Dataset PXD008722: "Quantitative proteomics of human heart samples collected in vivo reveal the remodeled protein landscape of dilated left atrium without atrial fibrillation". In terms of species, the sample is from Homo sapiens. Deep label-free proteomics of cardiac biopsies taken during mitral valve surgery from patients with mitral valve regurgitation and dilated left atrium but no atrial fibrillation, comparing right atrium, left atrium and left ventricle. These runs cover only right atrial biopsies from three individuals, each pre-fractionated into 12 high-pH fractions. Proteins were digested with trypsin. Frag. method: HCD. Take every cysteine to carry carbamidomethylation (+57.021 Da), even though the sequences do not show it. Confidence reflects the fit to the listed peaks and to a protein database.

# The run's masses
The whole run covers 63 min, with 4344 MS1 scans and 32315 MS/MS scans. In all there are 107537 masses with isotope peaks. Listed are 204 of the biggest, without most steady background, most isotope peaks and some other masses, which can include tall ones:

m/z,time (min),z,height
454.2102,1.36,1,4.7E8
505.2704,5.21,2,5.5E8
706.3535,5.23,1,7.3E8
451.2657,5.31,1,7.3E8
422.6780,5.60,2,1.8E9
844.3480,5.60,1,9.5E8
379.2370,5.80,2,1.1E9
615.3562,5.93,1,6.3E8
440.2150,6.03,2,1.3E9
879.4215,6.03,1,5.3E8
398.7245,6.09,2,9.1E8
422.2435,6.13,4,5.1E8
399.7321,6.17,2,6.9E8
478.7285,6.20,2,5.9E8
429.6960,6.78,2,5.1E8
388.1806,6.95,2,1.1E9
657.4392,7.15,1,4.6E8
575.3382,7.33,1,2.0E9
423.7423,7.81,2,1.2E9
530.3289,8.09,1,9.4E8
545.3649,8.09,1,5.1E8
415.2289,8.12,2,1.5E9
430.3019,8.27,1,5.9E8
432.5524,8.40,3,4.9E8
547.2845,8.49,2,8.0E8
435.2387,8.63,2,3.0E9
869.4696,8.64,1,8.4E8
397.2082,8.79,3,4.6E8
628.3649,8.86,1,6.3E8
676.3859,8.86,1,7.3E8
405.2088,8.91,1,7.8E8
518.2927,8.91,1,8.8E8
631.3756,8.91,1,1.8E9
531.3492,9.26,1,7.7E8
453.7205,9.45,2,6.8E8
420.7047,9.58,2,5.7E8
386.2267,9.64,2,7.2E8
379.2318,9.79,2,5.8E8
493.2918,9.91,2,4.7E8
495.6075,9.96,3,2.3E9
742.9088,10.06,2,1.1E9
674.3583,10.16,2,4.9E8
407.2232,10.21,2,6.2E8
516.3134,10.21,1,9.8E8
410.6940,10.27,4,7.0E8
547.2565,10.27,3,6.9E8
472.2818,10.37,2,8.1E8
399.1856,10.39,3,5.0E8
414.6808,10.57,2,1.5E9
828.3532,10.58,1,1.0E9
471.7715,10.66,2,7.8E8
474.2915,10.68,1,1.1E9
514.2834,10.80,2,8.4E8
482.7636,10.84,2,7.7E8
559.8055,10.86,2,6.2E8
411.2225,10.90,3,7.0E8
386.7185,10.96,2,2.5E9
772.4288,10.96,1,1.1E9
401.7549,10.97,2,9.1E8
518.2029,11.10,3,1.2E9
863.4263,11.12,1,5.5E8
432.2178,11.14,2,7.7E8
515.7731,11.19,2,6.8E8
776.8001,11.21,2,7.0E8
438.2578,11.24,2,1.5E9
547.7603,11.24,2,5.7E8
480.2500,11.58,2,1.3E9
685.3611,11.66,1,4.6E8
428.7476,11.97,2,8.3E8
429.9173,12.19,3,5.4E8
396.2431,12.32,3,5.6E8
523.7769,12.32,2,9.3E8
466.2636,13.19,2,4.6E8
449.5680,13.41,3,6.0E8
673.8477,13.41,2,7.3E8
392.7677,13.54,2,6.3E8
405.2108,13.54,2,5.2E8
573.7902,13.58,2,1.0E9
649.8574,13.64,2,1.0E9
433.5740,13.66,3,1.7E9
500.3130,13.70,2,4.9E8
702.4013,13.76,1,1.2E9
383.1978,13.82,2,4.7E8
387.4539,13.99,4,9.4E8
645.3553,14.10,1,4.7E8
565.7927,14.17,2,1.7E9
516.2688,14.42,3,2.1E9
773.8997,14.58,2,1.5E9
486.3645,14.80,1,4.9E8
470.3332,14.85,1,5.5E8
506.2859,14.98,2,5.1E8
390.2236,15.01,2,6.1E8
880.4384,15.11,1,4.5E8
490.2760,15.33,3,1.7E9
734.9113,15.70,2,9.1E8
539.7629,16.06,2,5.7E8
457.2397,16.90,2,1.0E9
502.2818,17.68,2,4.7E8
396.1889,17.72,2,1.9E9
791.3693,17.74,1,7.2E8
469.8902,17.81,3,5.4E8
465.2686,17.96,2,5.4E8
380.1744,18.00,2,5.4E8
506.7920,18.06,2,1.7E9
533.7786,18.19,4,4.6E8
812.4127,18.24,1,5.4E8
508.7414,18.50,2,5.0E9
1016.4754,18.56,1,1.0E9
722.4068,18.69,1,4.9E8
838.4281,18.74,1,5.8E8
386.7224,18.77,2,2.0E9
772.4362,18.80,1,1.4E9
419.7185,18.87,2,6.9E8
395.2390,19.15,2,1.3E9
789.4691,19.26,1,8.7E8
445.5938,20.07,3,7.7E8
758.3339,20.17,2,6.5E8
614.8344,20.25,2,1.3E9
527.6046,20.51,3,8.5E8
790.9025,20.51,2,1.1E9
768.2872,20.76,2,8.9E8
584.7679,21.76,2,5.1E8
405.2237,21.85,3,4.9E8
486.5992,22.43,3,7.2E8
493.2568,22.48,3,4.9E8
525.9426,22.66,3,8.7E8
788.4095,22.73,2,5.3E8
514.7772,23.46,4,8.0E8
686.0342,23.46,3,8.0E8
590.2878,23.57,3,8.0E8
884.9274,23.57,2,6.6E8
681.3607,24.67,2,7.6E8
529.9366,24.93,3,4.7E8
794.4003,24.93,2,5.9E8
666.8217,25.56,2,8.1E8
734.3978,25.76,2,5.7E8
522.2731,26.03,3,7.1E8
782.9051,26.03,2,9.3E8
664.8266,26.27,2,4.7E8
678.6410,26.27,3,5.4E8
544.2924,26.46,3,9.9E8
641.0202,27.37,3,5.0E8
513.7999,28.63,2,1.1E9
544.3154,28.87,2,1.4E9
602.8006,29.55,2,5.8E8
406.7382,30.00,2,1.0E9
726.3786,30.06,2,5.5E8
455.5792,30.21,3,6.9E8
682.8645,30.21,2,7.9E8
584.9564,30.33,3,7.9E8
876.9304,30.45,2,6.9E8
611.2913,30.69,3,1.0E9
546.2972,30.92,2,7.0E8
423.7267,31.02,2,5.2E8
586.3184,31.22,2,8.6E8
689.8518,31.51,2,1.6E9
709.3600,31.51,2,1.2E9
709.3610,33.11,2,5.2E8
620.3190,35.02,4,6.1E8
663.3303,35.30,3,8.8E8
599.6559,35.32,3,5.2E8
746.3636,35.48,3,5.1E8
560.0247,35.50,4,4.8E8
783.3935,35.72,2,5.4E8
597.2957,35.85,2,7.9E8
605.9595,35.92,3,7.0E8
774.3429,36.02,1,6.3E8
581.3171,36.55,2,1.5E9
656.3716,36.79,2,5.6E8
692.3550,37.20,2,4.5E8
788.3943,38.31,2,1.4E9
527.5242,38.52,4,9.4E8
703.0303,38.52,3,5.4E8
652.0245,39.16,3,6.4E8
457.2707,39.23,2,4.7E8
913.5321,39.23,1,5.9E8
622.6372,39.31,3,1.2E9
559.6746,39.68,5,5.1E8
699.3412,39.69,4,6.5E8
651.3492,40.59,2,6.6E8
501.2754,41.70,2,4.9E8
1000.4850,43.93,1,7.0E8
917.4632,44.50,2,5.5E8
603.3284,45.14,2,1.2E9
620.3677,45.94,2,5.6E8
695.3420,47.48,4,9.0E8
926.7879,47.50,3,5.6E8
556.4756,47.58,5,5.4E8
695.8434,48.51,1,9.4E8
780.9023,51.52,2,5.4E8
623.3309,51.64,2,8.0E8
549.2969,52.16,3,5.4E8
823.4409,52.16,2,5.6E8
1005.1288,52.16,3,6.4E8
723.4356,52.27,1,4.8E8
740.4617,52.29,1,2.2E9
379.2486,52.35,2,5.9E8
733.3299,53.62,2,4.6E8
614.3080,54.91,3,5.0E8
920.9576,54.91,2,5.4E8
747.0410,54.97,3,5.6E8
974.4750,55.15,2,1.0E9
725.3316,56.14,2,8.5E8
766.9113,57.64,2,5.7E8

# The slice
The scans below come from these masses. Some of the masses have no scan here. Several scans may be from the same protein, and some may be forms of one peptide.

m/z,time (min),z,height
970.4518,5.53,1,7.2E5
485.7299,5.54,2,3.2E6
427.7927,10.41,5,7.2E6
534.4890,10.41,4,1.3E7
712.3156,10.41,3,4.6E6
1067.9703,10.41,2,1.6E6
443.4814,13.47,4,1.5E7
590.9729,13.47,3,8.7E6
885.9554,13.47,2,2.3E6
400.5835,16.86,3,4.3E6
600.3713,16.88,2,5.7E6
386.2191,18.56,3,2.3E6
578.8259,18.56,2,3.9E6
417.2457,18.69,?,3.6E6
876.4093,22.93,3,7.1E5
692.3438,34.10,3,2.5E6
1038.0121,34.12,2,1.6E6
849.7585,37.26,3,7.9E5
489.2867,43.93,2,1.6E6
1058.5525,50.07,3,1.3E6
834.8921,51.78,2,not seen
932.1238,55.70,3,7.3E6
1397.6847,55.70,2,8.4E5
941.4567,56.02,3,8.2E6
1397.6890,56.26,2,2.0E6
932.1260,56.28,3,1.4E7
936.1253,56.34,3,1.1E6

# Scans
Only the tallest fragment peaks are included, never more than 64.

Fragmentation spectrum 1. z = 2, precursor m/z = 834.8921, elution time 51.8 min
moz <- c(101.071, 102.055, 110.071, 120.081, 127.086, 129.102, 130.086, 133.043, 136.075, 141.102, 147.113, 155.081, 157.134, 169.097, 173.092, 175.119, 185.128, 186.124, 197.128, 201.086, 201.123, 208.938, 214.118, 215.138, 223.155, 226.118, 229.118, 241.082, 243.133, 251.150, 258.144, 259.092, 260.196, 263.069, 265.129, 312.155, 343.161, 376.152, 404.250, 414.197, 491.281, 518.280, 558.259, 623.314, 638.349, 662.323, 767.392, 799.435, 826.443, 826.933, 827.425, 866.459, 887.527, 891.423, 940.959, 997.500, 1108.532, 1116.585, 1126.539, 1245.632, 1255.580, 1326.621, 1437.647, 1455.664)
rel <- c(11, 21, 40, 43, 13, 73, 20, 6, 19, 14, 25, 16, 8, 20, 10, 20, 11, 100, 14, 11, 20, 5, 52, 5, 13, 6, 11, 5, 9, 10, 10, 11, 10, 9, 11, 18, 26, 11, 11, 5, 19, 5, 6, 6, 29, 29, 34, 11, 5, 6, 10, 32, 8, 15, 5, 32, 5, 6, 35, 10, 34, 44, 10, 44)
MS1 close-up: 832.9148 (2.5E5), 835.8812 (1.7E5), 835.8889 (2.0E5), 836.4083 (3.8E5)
Top hit: NVQ(+0.98)AEEMVEFSSGLK
Certainty: very high, 99%
Source protein: ATP synthase F(1) complex subunit alpha, mitochondrial (ATP5F1A, P25705)
Interpreted peaks:
102.055,E immonium
120.081,F immonium
129.102,y1-H2O
130.086,y1-NH3
147.113,y1
173.092,int Q(+0.98)A-CO
186.124,a2
201.086,int Q(+0.98)A
201.123,int VQ(+0.98)-CO
214.118,b2
229.118,int VQ(+0.98)
241.082,int EE-H2O
258.144,int SGL
259.092,int EE
260.196,y2
343.161,b3
404.250,y4
414.197,b4
491.281,y5
638.349,y6
767.392,y7
866.459,y8
997.500,y9
1108.532,y10-H2O
1126.539,y10
1255.580,y11
1326.621,y12
1437.647,y13-H2O
1455.664,y13

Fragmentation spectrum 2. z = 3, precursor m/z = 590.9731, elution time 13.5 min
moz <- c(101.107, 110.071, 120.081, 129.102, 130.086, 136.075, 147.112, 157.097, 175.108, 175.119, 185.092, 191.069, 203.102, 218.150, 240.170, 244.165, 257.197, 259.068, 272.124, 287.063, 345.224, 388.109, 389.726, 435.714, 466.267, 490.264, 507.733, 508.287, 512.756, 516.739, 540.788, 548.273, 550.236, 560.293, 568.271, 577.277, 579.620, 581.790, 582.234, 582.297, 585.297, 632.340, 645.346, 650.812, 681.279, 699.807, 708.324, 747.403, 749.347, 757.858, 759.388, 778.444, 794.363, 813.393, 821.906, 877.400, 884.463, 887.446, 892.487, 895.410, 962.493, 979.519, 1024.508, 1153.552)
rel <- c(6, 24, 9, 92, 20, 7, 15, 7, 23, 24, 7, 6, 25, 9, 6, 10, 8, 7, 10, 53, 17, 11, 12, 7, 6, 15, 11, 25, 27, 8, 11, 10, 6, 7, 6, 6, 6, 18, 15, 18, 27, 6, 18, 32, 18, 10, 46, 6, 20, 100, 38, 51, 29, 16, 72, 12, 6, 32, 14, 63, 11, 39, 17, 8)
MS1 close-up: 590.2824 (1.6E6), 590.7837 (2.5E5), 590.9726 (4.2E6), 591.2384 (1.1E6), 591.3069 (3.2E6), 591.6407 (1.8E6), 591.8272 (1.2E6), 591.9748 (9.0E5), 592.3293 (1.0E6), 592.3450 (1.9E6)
Top hit: KKVDFEHQNHYGIR
Certainty: very high, 99%
Source protein: Cadherin-19 (CDH19, Q9H159)
Interpreted peaks:
101.107,a1
110.071,H immonium
120.081,F immonium
129.102,b2++
136.075,Y immonium
175.119,y1
240.170,b2-NH3
257.197,b2
345.224,y3
435.714,y7-NH3++
490.264,int KVDF
508.287,y4
512.756,y8++
548.273,y13+++
568.271,y9-H2O++
577.277,y9++
585.297,p-NH3+++
645.346,y5
650.812,y10++
699.807,y11-NH3++
708.324,y11++
747.403,b6
749.347,y12-NH3++
757.858,y12++
759.388,y6
813.393,y13-NH3++
821.906,y13++
884.463,b7
887.446,y7
1024.508,y8
1153.552,y9

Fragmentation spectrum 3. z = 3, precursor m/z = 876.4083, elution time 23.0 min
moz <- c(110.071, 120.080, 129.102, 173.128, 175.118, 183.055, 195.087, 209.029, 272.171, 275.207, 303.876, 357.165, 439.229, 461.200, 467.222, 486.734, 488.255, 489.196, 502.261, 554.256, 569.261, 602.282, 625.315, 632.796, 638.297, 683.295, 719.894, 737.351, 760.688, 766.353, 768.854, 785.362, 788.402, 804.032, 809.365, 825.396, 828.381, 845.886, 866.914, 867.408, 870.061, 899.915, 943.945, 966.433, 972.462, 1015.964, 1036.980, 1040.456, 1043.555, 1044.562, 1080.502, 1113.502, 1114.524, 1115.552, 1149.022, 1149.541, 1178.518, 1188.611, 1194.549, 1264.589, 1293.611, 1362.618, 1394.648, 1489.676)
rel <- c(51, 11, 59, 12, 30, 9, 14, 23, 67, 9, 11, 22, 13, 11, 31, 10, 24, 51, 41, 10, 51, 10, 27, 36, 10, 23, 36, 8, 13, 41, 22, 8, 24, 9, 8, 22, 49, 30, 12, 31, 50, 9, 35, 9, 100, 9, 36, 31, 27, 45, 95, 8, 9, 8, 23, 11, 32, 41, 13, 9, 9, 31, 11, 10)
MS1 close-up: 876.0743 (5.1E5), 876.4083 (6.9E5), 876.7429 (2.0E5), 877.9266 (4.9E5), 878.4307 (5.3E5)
Top hit: SLEHSEGPVGRDPAGPPDGGPDTEPR at M+1
Certainty: very high, 99%
Source protein: Solute carrier family 38 member 10 (SLC38A10, Q9HBR0)
Interpreted peaks:
110.071,H immonium
173.128,a2
175.118,y1
272.171,y2
439.229,a4
467.222,b4
502.261,y4
554.256,b5
569.261,y11++
632.796,b12++
683.295,b6
766.353,y23+++
785.362,b16-NH3++
809.365,y24+++
828.381,y8
845.886,y17++
870.061,p-H2O+++
899.915,b18++
943.945,y19++
972.462,y20++
1036.980,y21++
1040.456,y10
1080.502,y22++
1113.502,b23++
1149.022,y23++
1149.541,b11
1194.549,y12
1264.589,b12
1362.618,y14
1489.676,b15

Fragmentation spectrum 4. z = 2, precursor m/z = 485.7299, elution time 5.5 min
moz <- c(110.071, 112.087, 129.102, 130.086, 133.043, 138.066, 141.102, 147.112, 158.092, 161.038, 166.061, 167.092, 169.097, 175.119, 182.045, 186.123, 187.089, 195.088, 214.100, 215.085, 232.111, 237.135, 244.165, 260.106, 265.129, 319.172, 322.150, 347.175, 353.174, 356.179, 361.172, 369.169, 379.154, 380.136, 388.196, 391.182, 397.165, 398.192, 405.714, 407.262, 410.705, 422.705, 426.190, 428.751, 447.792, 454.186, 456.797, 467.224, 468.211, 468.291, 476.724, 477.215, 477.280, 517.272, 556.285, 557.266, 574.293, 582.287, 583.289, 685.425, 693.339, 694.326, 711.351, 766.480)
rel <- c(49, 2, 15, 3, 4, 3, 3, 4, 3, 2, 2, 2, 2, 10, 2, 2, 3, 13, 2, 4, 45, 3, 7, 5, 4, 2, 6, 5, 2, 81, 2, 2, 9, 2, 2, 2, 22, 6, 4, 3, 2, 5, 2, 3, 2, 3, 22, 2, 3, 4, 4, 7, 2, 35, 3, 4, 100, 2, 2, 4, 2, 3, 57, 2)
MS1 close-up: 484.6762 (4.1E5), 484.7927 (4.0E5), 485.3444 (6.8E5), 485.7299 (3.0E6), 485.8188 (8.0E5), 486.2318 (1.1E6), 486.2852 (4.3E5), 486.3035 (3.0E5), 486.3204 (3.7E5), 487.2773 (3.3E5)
Top hit: CVHGPTGSR
Certainty: very high, 99%
Source protein: Isoform 2 of Latent-transforming growth factor beta-binding protein 4 (LTBP4, Q8N2S1-2)
Interpreted peaks:
110.071,H immonium
112.087,R-NH3 immonium
133.043,a1
158.092,y1-NH3
167.092,int HG-CO
175.119,y1
195.088,int HG
232.111,a2
237.135,int VH
260.106,b2
319.172,y3
347.175,y7-H2O++
356.179,y7++
369.169,a3
379.154,b3-H2O
397.165,b3
405.714,y8++
426.190,a4
454.186,b4
476.724,p-H2O++
477.215,p-NH3++
517.272,y5
556.285,y6-H2O
557.266,y6-NH3
574.293,y6
693.339,y7-H2O
694.326,y7-NH3
711.351,y7

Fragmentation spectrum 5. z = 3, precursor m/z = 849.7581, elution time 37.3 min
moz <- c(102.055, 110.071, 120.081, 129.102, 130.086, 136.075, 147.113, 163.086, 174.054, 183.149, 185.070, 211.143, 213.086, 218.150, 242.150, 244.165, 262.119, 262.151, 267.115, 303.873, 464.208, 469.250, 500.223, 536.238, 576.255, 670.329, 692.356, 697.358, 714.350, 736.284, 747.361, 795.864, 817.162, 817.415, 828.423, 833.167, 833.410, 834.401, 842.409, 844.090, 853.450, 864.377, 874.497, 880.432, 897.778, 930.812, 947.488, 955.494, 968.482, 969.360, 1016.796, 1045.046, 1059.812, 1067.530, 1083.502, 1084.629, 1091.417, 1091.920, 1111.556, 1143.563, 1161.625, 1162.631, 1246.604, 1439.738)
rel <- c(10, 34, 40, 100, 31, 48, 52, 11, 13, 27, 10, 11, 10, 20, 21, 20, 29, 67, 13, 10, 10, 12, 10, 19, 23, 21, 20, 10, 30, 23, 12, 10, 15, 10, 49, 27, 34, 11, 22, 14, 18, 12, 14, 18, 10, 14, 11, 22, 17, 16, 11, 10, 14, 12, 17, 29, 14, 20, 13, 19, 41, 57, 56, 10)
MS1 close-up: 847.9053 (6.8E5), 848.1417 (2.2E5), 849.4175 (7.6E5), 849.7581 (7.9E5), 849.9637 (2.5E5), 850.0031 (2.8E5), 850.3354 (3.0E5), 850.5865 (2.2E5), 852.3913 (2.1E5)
Top hit: M(+15.99)FNTTRIPGKDTDVLQHLSDSR
Certainty: high, 90%
Source protein: Carnitine O-palmitoyltransferase 1, muscle isoform (CPT1B, Q92523)
Interpreted peaks:
110.071,H immonium
120.081,F immonium
262.151,y2
267.115,a2
464.208,y4
469.250,y8-H2O++
714.350,y6
747.361,b13++
828.423,p-CH4SO+++
842.409,y7
880.432,b7
955.494,y8
1143.563,b20++

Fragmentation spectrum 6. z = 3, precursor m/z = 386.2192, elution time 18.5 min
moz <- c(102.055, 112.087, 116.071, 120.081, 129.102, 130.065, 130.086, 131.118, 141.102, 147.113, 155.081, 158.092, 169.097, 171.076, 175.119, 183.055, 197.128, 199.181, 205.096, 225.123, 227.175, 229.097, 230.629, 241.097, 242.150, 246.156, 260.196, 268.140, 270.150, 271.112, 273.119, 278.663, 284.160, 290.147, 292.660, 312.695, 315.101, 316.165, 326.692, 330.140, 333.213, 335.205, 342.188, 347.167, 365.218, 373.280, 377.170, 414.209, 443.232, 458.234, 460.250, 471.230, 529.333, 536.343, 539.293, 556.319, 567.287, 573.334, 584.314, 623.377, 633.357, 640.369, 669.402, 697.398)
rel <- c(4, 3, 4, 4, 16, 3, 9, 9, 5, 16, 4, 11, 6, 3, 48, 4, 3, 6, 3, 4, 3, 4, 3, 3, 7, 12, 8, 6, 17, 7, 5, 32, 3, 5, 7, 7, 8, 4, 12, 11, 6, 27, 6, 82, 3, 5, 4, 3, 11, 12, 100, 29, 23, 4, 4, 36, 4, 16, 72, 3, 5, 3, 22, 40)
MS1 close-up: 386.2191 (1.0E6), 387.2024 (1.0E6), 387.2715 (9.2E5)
Top hit: GQRELIIGDR
Certainty: very high, 99%
Source protein: ATP synthase F(1) complex subunit alpha, mitochondrial (ATP5F1A, P25705)
Interpreted peaks:
102.055,E immonium
112.087,R-NH3 immonium
158.092,a2
175.119,y1
199.181,int LI-CO
227.175,int LI
230.629,y4++
273.119,y2-NH3
290.147,y2
292.660,b5++
330.140,y3-NH3
342.188,b3
347.167,y3
414.209,int QRE
443.232,a4
460.250,y4
471.230,b4
556.319,a5
567.287,b5-NH3
573.334,y5
584.314,b5
669.402,a6
697.398,b6

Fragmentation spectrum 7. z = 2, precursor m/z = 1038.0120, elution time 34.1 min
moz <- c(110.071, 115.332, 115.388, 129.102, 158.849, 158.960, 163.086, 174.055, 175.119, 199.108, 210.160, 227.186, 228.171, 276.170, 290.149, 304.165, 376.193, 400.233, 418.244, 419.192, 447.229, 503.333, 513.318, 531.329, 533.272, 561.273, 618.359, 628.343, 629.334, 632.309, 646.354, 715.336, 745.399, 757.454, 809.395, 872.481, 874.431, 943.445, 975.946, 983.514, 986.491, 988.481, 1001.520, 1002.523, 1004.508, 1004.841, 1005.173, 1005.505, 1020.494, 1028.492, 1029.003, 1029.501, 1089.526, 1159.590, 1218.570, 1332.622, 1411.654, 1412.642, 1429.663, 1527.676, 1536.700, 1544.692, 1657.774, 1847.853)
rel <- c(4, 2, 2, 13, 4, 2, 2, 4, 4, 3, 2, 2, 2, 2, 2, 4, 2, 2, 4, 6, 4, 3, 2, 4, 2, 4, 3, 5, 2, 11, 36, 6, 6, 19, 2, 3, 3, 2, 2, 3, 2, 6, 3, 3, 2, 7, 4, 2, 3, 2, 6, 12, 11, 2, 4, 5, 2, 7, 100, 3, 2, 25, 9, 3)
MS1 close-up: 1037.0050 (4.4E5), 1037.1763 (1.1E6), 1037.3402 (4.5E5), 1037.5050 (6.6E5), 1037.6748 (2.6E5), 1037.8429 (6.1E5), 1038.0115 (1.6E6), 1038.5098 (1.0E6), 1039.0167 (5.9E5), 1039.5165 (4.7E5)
Top hit: KVW(+3.99)LDPNETNEIANANSR
Certainty: high, 90%
Source protein: Large ribosomal subunit protein eL19 (RPL19, P84098)
Interpreted peaks:
175.119,y1
210.160,b2-H2O
228.171,b2
276.170,int W(+3.99)L-CO
290.149,int VW(+3.99)
304.165,int W(+3.99)L
376.193,y3
400.233,b3-H2O
418.244,b3
419.192,int W(+3.99)LD
447.229,y4
503.333,a4
513.318,b4-H2O
531.329,b4
561.273,y5
618.359,a5
628.343,b5-H2O
629.334,b5-NH3
632.309,y6
646.354,b5
715.336,y13++
745.399,y7
874.431,y8
986.491,b8
988.481,y9
1029.003,p-H2O++
1029.501,p-NH3++
1089.526,y10
1218.570,y11
1332.622,y12
1411.654,y13-H2O
1412.642,y13-NH3
1429.663,y13
1527.676,y14-NH3
1544.692,y14
1657.774,y15
1847.853,y16

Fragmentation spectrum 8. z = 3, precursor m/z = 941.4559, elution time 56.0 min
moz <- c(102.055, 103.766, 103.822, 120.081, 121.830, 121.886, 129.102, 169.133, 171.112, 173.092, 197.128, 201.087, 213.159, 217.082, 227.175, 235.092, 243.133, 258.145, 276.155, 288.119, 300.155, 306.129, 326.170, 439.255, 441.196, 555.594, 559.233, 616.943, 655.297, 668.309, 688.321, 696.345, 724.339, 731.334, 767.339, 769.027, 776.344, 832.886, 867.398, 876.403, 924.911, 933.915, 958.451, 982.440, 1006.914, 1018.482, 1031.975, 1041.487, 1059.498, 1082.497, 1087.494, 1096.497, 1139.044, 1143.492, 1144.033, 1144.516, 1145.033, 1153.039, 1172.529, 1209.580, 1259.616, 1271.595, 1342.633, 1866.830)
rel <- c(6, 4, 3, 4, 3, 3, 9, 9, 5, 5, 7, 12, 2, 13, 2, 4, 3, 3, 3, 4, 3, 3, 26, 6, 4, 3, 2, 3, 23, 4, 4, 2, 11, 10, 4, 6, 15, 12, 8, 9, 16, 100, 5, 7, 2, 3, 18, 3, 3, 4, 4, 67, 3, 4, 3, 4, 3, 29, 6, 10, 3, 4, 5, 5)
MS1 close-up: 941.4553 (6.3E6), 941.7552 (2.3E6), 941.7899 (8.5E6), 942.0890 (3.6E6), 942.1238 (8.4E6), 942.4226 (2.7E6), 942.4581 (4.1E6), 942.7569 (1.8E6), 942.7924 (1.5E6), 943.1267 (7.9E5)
Top hit: YRSW(+31.99)VPHTFESELSDPVELLVAES
Certainty: high, 85%
Could also be: none of these (very low, 15%)
Source protein: Alpha-1B-glycoprotein (A1BG, P04217)
Interpreted peaks:
102.055,E immonium
120.081,F immonium
169.133,int VP-CO
171.112,int VA
173.092,int AE-CO
197.128,int VP
201.087,int AE
213.159,int LV
217.082,y2-H2O
227.175,int LL
235.092,y2
243.133,int EL
288.119,y3-H2O
300.155,int VAE
306.129,y3
326.170,int PVE
439.255,int PVEL
441.196,int DPVE
668.309,b10++
696.345,a5
724.339,b5
767.339,b12-H2O++
776.344,b12++
832.886,b13++
867.398,b14-H2O++
876.403,b14++
924.911,b15-H2O++
933.915,b15++
958.451,b7
982.440,b16++
1031.975,b17++
1041.487,b8-H2O
1059.498,b8
1087.494,b18-H2O++
1096.497,b18++
1144.033,b19-H2O++
1144.516,b19-NH3++
1153.039,b19++
1209.580,b20++
1866.830,b15

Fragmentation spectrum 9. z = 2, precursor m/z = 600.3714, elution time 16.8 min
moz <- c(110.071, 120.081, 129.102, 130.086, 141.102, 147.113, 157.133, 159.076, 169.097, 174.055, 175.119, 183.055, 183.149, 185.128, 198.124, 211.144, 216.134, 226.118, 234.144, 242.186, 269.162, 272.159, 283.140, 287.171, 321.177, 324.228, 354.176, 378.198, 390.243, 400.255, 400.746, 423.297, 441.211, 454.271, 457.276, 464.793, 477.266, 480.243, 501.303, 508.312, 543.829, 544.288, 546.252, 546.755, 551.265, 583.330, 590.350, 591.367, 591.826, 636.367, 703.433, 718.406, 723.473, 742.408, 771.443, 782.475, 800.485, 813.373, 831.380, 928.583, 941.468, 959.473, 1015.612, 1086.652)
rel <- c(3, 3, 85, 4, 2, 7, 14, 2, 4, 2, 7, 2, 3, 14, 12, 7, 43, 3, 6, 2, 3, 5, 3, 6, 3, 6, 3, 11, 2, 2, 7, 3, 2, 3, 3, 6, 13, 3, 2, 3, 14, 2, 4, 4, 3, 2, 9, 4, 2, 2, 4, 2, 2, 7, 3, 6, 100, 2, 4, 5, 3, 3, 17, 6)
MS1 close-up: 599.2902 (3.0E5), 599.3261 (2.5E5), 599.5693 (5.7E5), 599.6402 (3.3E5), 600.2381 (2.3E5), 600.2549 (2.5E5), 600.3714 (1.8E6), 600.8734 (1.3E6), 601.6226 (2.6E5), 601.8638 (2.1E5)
Top hit: IASKPIIVGSSK
Certainty: very high, 99%
Source protein: Phosphatidylinositol-3,5-bisphosphate 3-phosphatase MTMR6 (MTMR6, Q9Y217)
Interpreted peaks:
129.102,y1-H2O
130.086,y1-NH3
147.113,y1
157.133,a2
159.076,int AS
183.149,int PI-CO
185.128,b2
211.144,int PI
216.134,y2-H2O
234.144,y2
269.162,int ASK-H2O
272.159,b3
287.171,int ASK
321.177,y3
324.228,int PII
378.198,y4
400.255,b4
400.746,y8++
423.297,int PIIV
464.793,y9++
477.266,y5
508.312,y10++
543.829,y11++
590.350,y6
591.367,p-H2O++
703.433,y7
723.473,b7
782.475,y8-H2O
800.485,y8
928.583,y9
1015.612,y10
1086.652,y11

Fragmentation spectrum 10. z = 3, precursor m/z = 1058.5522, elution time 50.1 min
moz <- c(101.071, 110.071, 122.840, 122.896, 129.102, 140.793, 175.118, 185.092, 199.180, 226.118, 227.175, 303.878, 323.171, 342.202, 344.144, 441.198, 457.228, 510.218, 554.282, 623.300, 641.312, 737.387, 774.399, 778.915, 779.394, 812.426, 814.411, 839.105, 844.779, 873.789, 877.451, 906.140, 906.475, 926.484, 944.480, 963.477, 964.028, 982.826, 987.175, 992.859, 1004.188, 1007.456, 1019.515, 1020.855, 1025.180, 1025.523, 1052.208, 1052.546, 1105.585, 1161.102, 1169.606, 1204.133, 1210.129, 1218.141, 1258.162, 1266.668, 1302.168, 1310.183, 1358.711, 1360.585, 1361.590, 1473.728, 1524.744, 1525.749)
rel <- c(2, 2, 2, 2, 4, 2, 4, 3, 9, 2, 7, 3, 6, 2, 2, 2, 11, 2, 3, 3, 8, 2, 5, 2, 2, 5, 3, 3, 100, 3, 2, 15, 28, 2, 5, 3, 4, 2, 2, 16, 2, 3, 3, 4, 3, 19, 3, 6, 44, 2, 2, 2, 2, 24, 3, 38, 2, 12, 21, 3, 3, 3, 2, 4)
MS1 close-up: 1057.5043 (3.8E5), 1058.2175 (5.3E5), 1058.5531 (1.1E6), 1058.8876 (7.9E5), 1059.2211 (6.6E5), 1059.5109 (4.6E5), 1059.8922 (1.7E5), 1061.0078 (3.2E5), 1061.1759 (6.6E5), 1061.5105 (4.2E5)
Top hit: ILDDPSPPQPGEEKLAALTAGGRVEWAQAR at M+1
Certainty: high, 90%
Source protein: Carnitine O-palmitoyltransferase 1, muscle isoform (CPT1B, Q92523)
Interpreted peaks:
101.071,Q immonium
175.118,y1
185.092,int PS
199.180,a2
226.118,int PQ
227.175,b2
323.171,int PPQ
342.202,b3
344.144,int LDD
441.198,int LDDP
457.228,b4
554.282,b5
623.300,b6-H2O
641.312,b6
778.915,y15++
944.480,y27+++
963.477,b9
964.028,y18++
982.826,y28+++
1052.208,p-H2O+++
1052.546,p-NH3+++
1105.585,y21++
1161.102,y22-NH3++
1169.606,y22++
1218.141,y23++
1258.162,y24-NH3++
1266.668,y24++
1310.183,y25++
1358.711,y26++
1473.728,y28++

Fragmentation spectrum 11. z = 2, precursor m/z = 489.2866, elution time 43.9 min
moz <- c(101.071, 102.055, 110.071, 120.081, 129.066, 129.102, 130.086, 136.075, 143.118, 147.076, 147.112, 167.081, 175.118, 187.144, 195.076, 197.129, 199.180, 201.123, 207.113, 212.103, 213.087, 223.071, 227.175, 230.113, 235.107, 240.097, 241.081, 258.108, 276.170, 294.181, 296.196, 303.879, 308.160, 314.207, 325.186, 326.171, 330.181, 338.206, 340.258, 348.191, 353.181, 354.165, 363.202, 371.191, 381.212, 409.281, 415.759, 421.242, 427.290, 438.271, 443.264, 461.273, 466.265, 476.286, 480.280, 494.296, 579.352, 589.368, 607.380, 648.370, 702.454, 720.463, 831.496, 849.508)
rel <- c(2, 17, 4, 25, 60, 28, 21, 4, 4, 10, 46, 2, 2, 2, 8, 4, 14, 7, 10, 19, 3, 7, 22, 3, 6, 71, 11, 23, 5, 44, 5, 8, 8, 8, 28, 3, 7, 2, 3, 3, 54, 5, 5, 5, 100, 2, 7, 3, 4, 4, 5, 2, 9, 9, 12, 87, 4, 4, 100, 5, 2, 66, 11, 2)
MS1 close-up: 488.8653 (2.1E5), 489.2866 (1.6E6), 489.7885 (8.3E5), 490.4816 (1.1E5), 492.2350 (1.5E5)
Top hit: QQ(+0.98)ILLSFK
Certainty: moderate, 65%
Could also be: Q(+0.98)QILLSFK (very low, 35%)
Same sequence; the site is what is uncertain.
Source protein: Annexin A11 (ANXA11, P50995)
Interpreted peaks (top candidate):
101.071,a1
120.081,F immonium
129.102,y1-H2O
130.086,y1-NH3
147.112,y1
199.180,int IL-CO
201.123,int LS
207.113,int SF-CO
227.175,int IL
230.113,a2
235.107,int SF
240.097,b2-H2O
241.081,b2-NH3
258.108,b2
276.170,y2-H2O
294.181,y2
296.196,int LLS-H2O
314.207,int LLS
330.181,int LSF-H2O
340.258,int ILL
348.191,int LSF
353.181,b3-H2O
354.165,b3-NH3
363.202,y3-H2O
371.191,b3
381.212,y3
427.290,int ILLS
461.273,int LLSF
466.265,b4-H2O
476.286,y4-H2O
480.280,p-H2O++
494.296,y4
579.352,b5-H2O
589.368,y5-H2O
607.380,y5
702.454,y6-H2O
720.463,y6
831.496,y7-H2O
849.508,y7

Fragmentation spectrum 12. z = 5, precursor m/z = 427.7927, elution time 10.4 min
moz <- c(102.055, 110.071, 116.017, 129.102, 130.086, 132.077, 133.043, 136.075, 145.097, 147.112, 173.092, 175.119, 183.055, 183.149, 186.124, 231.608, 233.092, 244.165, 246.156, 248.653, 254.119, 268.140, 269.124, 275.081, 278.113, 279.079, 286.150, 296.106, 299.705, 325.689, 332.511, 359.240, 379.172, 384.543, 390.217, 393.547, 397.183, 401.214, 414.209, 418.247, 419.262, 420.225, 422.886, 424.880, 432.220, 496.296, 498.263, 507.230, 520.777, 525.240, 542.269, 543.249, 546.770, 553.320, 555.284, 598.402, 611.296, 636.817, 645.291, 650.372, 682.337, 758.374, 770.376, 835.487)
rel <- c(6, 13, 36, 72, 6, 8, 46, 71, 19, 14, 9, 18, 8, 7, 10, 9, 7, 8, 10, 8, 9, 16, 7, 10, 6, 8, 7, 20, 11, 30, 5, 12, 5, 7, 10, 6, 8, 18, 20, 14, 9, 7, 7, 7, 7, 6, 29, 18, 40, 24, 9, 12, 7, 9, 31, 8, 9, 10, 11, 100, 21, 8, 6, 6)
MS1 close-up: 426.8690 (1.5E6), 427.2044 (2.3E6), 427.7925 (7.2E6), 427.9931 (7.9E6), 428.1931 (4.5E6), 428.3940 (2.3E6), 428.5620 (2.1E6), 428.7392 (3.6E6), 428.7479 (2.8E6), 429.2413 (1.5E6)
Top hit: EREQCCYNCGKPGHLAR
Certainty: very high, 99%
Source protein: CCHC-type zinc finger nucleic acid binding protein (CNBP, P62633)
Interpreted peaks:
102.055,a1
110.071,H immonium
133.043,C(cam) immonium
136.075,Y immonium
175.119,y1
186.124,int GK
246.156,y2
248.653,y4++
268.140,b2-H2O
269.124,b2-NH3
275.081,int NC
278.113,int YN
286.150,b2
325.689,y6++
332.511,y9+++
359.240,y3
397.183,b3-H2O
414.209,int REQ
418.247,y8++
424.880,y11+++
496.296,y4
498.263,y9++
525.240,b4-H2O
543.249,b4
546.770,y10-NH3++
553.320,y5
555.284,y10++
636.817,y11++
650.372,y6
835.487,y8

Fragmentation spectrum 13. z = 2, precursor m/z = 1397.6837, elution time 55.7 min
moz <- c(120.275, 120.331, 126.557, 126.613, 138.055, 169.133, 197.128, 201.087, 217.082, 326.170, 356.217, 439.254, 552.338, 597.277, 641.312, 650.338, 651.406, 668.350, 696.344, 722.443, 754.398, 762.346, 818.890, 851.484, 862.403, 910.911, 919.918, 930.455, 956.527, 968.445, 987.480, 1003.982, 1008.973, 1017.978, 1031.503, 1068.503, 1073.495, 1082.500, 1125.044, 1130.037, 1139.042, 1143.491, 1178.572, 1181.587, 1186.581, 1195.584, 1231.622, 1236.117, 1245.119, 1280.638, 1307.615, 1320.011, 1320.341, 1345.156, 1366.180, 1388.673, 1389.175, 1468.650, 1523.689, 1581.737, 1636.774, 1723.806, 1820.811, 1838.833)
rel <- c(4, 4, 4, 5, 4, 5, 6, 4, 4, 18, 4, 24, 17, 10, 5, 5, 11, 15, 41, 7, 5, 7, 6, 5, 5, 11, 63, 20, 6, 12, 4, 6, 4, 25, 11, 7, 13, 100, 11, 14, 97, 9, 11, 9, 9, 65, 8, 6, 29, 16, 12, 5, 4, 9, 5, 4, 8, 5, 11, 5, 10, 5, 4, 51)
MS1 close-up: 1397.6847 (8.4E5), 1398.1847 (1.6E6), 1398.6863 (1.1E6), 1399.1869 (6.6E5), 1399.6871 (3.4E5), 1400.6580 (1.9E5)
Relative to scan 8, the neutral mass is about 27.99 Da lighter. Moved by the same mass, divided by the ion's charge: scan 8's b5 to 696.344, b7 to 930.455, b8 to 1031.503, b12++ to 762.346, b13++ to 818.890.
Top hit: YRSW(+3.99)VPHTFESELSDPVELLVAES
Certainty: high, 85%
Could also be: none of these (very low, 15%)
Source protein: Alpha-1B-glycoprotein (A1BG, P04217)
Interpreted peaks:
169.133,int VP-CO
197.128,int VP
201.087,int AE
217.082,y2-H2O
326.170,int PVE
356.217,int ELL
439.254,int PVEL
552.338,int PVELL
597.277,b4
651.406,int PVELLV
668.350,a5
696.344,b5
762.346,b12++
818.890,b13++
862.403,b14++
910.911,b15-H2O++
919.918,b15++
930.455,b7
956.527,y9
968.445,b16++
1008.973,b17-H2O++
1017.978,b17++
1031.503,b8
1073.495,b18-H2O++
1082.500,b18++
1130.037,b19-H2O++
1139.042,b19++
1178.572,b9
1186.581,b20-H2O++
1195.584,b20++
1236.117,b21-H2O++
1245.119,b21++
1280.638,b22++
1307.615,b10
1345.156,b23++
1388.673,p-H2O++
1389.175,p-NH3++
1523.689,b12
1636.774,b13
1723.806,b14
1820.811,b15-H2O
1838.833,b15

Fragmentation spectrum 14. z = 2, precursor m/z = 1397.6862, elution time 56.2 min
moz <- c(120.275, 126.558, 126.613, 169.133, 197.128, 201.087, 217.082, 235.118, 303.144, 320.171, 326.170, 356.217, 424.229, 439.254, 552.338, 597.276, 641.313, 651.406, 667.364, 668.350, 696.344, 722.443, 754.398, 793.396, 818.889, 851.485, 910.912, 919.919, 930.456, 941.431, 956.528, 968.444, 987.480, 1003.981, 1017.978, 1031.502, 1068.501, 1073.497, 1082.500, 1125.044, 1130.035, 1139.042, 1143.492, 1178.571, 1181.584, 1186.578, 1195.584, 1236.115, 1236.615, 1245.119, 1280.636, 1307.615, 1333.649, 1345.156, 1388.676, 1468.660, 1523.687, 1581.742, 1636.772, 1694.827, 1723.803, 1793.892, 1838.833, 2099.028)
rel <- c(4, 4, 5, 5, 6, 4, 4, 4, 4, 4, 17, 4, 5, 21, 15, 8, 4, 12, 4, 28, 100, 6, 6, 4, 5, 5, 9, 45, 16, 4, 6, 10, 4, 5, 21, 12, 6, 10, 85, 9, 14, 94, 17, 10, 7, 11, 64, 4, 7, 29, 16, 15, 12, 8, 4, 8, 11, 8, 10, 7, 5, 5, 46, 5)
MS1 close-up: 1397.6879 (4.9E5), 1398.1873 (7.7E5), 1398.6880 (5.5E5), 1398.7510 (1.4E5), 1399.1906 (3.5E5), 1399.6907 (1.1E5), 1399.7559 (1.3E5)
Same precursor as scan 13. Recurring here: scan 13's b17++, b18++, b19++, b20++, b21++, b22++, b23++ and y9.
Top hit: YRSW(+3.99)VPHTFESELSDPVELLVAES
Certainty: high, 85%
Could also be: none of these (very low, 15%)
Source protein: Alpha-1B-glycoprotein (A1BG, P04217)
Interpreted peaks:
169.133,int VP-CO
197.128,int VP
201.087,int AE
217.082,y2-H2O
235.118,int PH
303.144,b2-NH3
320.171,b2
326.170,int PVE
356.217,int ELL
439.254,int PVEL
552.338,int PVELL
597.276,b4
651.406,int PVELLV
668.350,a5
696.344,b5
793.396,b6
818.889,b13++
910.912,b15-H2O++
919.919,b15++
930.456,b7
956.528,y9
968.444,b16++
1017.978,b17++
1031.502,b8
1073.497,b18-H2O++
1082.500,b18++
1130.035,b19-H2O++
1139.042,b19++
1178.571,b9
1186.578,b20-H2O++
1195.584,b20++
1236.115,b21-H2O++
1236.615,b21-NH3++
1245.119,b21++
1280.636,b22++
1307.615,b10
1345.156,b23++
1388.676,p-H2O++
1523.687,b12
1636.772,b13
1723.803,b14
1838.833,b15
2099.028,y19

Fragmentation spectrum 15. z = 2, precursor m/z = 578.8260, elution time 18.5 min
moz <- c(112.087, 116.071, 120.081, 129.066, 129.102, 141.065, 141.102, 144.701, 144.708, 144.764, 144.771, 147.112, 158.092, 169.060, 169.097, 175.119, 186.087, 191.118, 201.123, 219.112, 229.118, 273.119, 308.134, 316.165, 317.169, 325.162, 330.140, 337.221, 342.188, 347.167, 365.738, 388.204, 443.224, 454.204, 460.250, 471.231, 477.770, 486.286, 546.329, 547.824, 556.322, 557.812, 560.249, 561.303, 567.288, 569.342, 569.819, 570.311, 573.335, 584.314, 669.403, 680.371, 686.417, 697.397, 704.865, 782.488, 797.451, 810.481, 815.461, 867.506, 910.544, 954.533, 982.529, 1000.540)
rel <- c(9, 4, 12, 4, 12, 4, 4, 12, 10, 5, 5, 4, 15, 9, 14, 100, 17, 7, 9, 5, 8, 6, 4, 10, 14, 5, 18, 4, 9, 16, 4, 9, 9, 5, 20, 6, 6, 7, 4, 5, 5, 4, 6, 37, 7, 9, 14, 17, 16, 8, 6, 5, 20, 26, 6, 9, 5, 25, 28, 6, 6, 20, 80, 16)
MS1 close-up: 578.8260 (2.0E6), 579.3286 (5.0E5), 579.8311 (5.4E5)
The same neutral mass as scan 6, at another charge and at about the same time. Recurring here: scan 6's b3, b4, b5, b6, y1, y3, y4 and y5.
Top hit: GQRELIIGDR
Certainty: very high, 99%
Source protein: ATP synthase F(1) complex subunit alpha, mitochondrial (ATP5F1A, P25705)
Interpreted peaks:
112.087,R-NH3 immonium
158.092,a2
169.060,b2-NH3
175.119,y1
186.087,b2
273.119,y2-NH3
325.162,b3-NH3
330.140,y3-NH3
342.188,b3
347.167,y3
443.224,y4-NH3
454.204,b4-NH3
460.250,y4
471.231,b4
477.770,y8-NH3++
486.286,y8++
556.322,a5
567.288,b5-NH3
569.819,p-H2O++
570.311,p-NH3++
573.335,y5
584.314,b5
669.403,a6
680.371,b6-NH3
686.417,y6
697.397,b6
782.488,a7
797.451,y7-H2O
810.481,b7
815.461,y7
867.506,b8
954.533,y8-NH3
982.529,b9

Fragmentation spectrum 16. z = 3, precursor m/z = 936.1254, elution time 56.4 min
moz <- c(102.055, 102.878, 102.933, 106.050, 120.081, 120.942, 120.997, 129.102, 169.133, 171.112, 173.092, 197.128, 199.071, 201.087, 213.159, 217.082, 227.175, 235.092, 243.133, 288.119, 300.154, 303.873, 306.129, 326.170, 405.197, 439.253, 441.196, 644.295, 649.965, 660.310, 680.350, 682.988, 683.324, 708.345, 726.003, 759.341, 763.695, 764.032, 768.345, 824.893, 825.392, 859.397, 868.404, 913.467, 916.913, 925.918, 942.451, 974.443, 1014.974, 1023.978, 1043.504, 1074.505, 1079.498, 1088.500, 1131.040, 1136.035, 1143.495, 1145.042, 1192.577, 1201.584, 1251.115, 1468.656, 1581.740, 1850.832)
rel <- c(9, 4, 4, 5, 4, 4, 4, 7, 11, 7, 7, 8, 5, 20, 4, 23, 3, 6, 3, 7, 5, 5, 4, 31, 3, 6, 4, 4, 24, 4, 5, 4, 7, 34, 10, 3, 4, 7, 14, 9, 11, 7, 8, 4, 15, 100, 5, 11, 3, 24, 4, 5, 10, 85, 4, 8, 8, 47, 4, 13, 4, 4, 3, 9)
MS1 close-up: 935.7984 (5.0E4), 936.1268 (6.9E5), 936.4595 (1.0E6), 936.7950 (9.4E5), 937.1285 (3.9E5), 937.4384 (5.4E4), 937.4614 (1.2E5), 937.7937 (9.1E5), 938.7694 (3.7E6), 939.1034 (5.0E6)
Relative to scan 14, this peptide measures about 12.00 Da heavier. Shifted by that mass, divided by the ion's charge: scan 14's b5 to 708.345, b7 to 942.451, b8 to 1043.504, b13++ to 824.893, b15 to 1850.832.
Top hit: YRSW(+15.99)VPHTFESELSDPVELLVAES
Certainty: moderate, 70%
Could also be: none of these (very low, 30%)
Source protein: Alpha-1B-glycoprotein (A1BG, P04217), if the peptide is right
Interpreted peaks:
102.055,E immonium
106.050,y1
120.081,F immonium
169.133,int VP-CO
171.112,int VA
173.092,int AE-CO
197.128,int VP
201.087,int AE
213.159,int LV
217.082,y2-H2O
227.175,int LL
235.092,y2
243.133,int EL
288.119,y3-H2O
300.154,int VAE
306.129,y3
326.170,int PVE
405.197,y4
439.253,int PVEL
441.196,int DPVE
660.310,b10++
680.350,a5
708.345,b5
759.341,b12-H2O++
768.345,b12++
824.893,b13++
825.392,b13++ iso1
859.397,b14-H2O++
868.404,b14++
916.913,b15-H2O++
925.918,b15++
942.451,b7
974.443,b16++
1014.974,b17-H2O++
1023.978,b17++
1043.504,b8
1079.498,b18-H2O++
1088.500,b18++
1136.035,b19-H2O++
1145.042,b19++
1192.577,b20-H2O++
1201.584,b20++
1251.115,b21++
1850.832,b15

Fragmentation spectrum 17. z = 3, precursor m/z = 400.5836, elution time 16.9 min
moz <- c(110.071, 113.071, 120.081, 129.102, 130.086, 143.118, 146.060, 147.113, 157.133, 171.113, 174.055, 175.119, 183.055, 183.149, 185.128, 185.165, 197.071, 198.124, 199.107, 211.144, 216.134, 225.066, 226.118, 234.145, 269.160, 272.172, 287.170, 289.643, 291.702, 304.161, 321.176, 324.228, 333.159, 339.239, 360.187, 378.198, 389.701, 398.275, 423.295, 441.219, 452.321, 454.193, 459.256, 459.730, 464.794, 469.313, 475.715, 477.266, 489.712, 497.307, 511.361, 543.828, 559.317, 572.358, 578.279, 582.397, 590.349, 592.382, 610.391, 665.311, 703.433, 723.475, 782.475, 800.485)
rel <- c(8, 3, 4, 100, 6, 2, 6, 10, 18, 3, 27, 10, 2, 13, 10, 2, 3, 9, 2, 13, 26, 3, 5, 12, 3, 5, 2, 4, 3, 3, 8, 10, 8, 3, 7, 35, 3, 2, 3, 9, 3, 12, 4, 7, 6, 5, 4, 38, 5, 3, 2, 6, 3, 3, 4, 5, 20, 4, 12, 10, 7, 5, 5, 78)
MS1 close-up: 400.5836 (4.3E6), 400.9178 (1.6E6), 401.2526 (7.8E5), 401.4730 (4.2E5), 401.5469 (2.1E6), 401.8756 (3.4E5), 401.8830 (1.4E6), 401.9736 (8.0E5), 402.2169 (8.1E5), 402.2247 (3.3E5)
The same neutral mass as scan 9, in a different charge state and at about the same time. Recurring here: scan 9's y3, y4, y5, y6, y7, y8, y9++ and y11++.
Top hit: IASKPIIVGSSK
Certainty: very high, 99%
Source protein: Phosphatidylinositol-3,5-bisphosphate 3-phosphatase MTMR6 (MTMR6, Q9Y217)
Interpreted peaks:
129.102,y1-H2O
130.086,y1-NH3
147.113,y1
157.133,a2
183.149,int PI-CO
185.128,b2
211.144,int PI
216.134,y2-H2O
234.145,y2
269.160,int ASK-H2O
287.170,int ASK
321.176,y3
324.228,int PII
339.239,int KPI
360.187,y4-H2O
378.198,y4
423.295,int PIIV
452.321,int KPII
459.256,y5-H2O
464.794,y9++
469.313,a5
477.266,y5
497.307,b5
543.828,y11++
582.397,a6
590.349,y6
592.382,b6-H2O
610.391,b6
703.433,y7
723.475,b7
782.475,y8-H2O
800.485,y8

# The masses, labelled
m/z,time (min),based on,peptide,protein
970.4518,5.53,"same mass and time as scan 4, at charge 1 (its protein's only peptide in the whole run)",CVHGPTGSR,LTBP4 (rests on one peptide)
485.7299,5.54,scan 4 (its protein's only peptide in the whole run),CVHGPTGSR,LTBP4 (rests on one peptide)
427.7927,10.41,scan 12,EREQCCYNCGKPGHLAR,CNBP
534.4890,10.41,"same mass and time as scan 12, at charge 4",EREQCCYNCGKPGHLAR,CNBP
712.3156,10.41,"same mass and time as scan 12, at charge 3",EREQCCYNCGKPGHLAR,CNBP
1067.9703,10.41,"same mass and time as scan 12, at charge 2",EREQCCYNCGKPGHLAR,CNBP
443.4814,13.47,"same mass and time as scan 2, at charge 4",KKVDFEHQNHYGIR,CDH19
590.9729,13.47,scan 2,KKVDFEHQNHYGIR,CDH19
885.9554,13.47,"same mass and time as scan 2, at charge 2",KKVDFEHQNHYGIR,CDH19
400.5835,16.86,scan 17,IASKPIIVGSSK,MTMR6
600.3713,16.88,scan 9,IASKPIIVGSSK,MTMR6
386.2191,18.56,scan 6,GQRELIIGDR,ATP5F1A
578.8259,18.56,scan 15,GQRELIIGDR,ATP5F1A
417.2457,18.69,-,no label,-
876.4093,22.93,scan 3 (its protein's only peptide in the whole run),SLEHSEGPVGRDPAGPPDGGPDTEPR at M+1,SLC38A10 (rests on one peptide)
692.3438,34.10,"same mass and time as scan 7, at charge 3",KVW(+3.99)LDPNETNEIANANSR,RPL19
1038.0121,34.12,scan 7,KVW(+3.99)LDPNETNEIANANSR,RPL19
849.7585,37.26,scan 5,M(+15.99)FNTTRIPGKDTDVLQHLSDSR,CPT1B
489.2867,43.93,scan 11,QQ(+0.98)ILLSFK (site uncertain),ANXA11
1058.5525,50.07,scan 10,ILDDPSPPQPGEEKLAALTAGGRVEWAQAR at M+1,CPT1B
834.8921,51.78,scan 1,NVQ(+0.98)AEEMVEFSSGLK,ATP5F1A
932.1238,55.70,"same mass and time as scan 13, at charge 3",YRSW(+3.99)VPHTFESELSDPVELLVAES,A1BG
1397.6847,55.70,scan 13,YRSW(+3.99)VPHTFESELSDPVELLVAES,A1BG
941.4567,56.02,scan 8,YRSW(+31.99)VPHTFESELSDPVELLVAES,A1BG
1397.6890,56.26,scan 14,YRSW(+3.99)VPHTFESELSDPVELLVAES,A1BG
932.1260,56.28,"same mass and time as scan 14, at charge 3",YRSW(+3.99)VPHTFESELSDPVELLVAES,A1BG
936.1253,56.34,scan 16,YRSW(+15.99)VPHTFESELSDPVELLVAES (uncertain),"A1BG, if the peptide is right"

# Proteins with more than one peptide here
- Scans 1, 6 and 15: 2 peptides of ATP synthase F(1) complex subunit alpha, mitochondrial (ATP5F1A, P25705). These scans cover residues 89-103 and 205-214 of its 553 residues.
- Scans 5 and 10: 2 peptides of Carnitine O-palmitoyltransferase 1, muscle isoform (CPT1B, Q92523). These scans cover residues 312-333 and 367-396 of its 772 residues.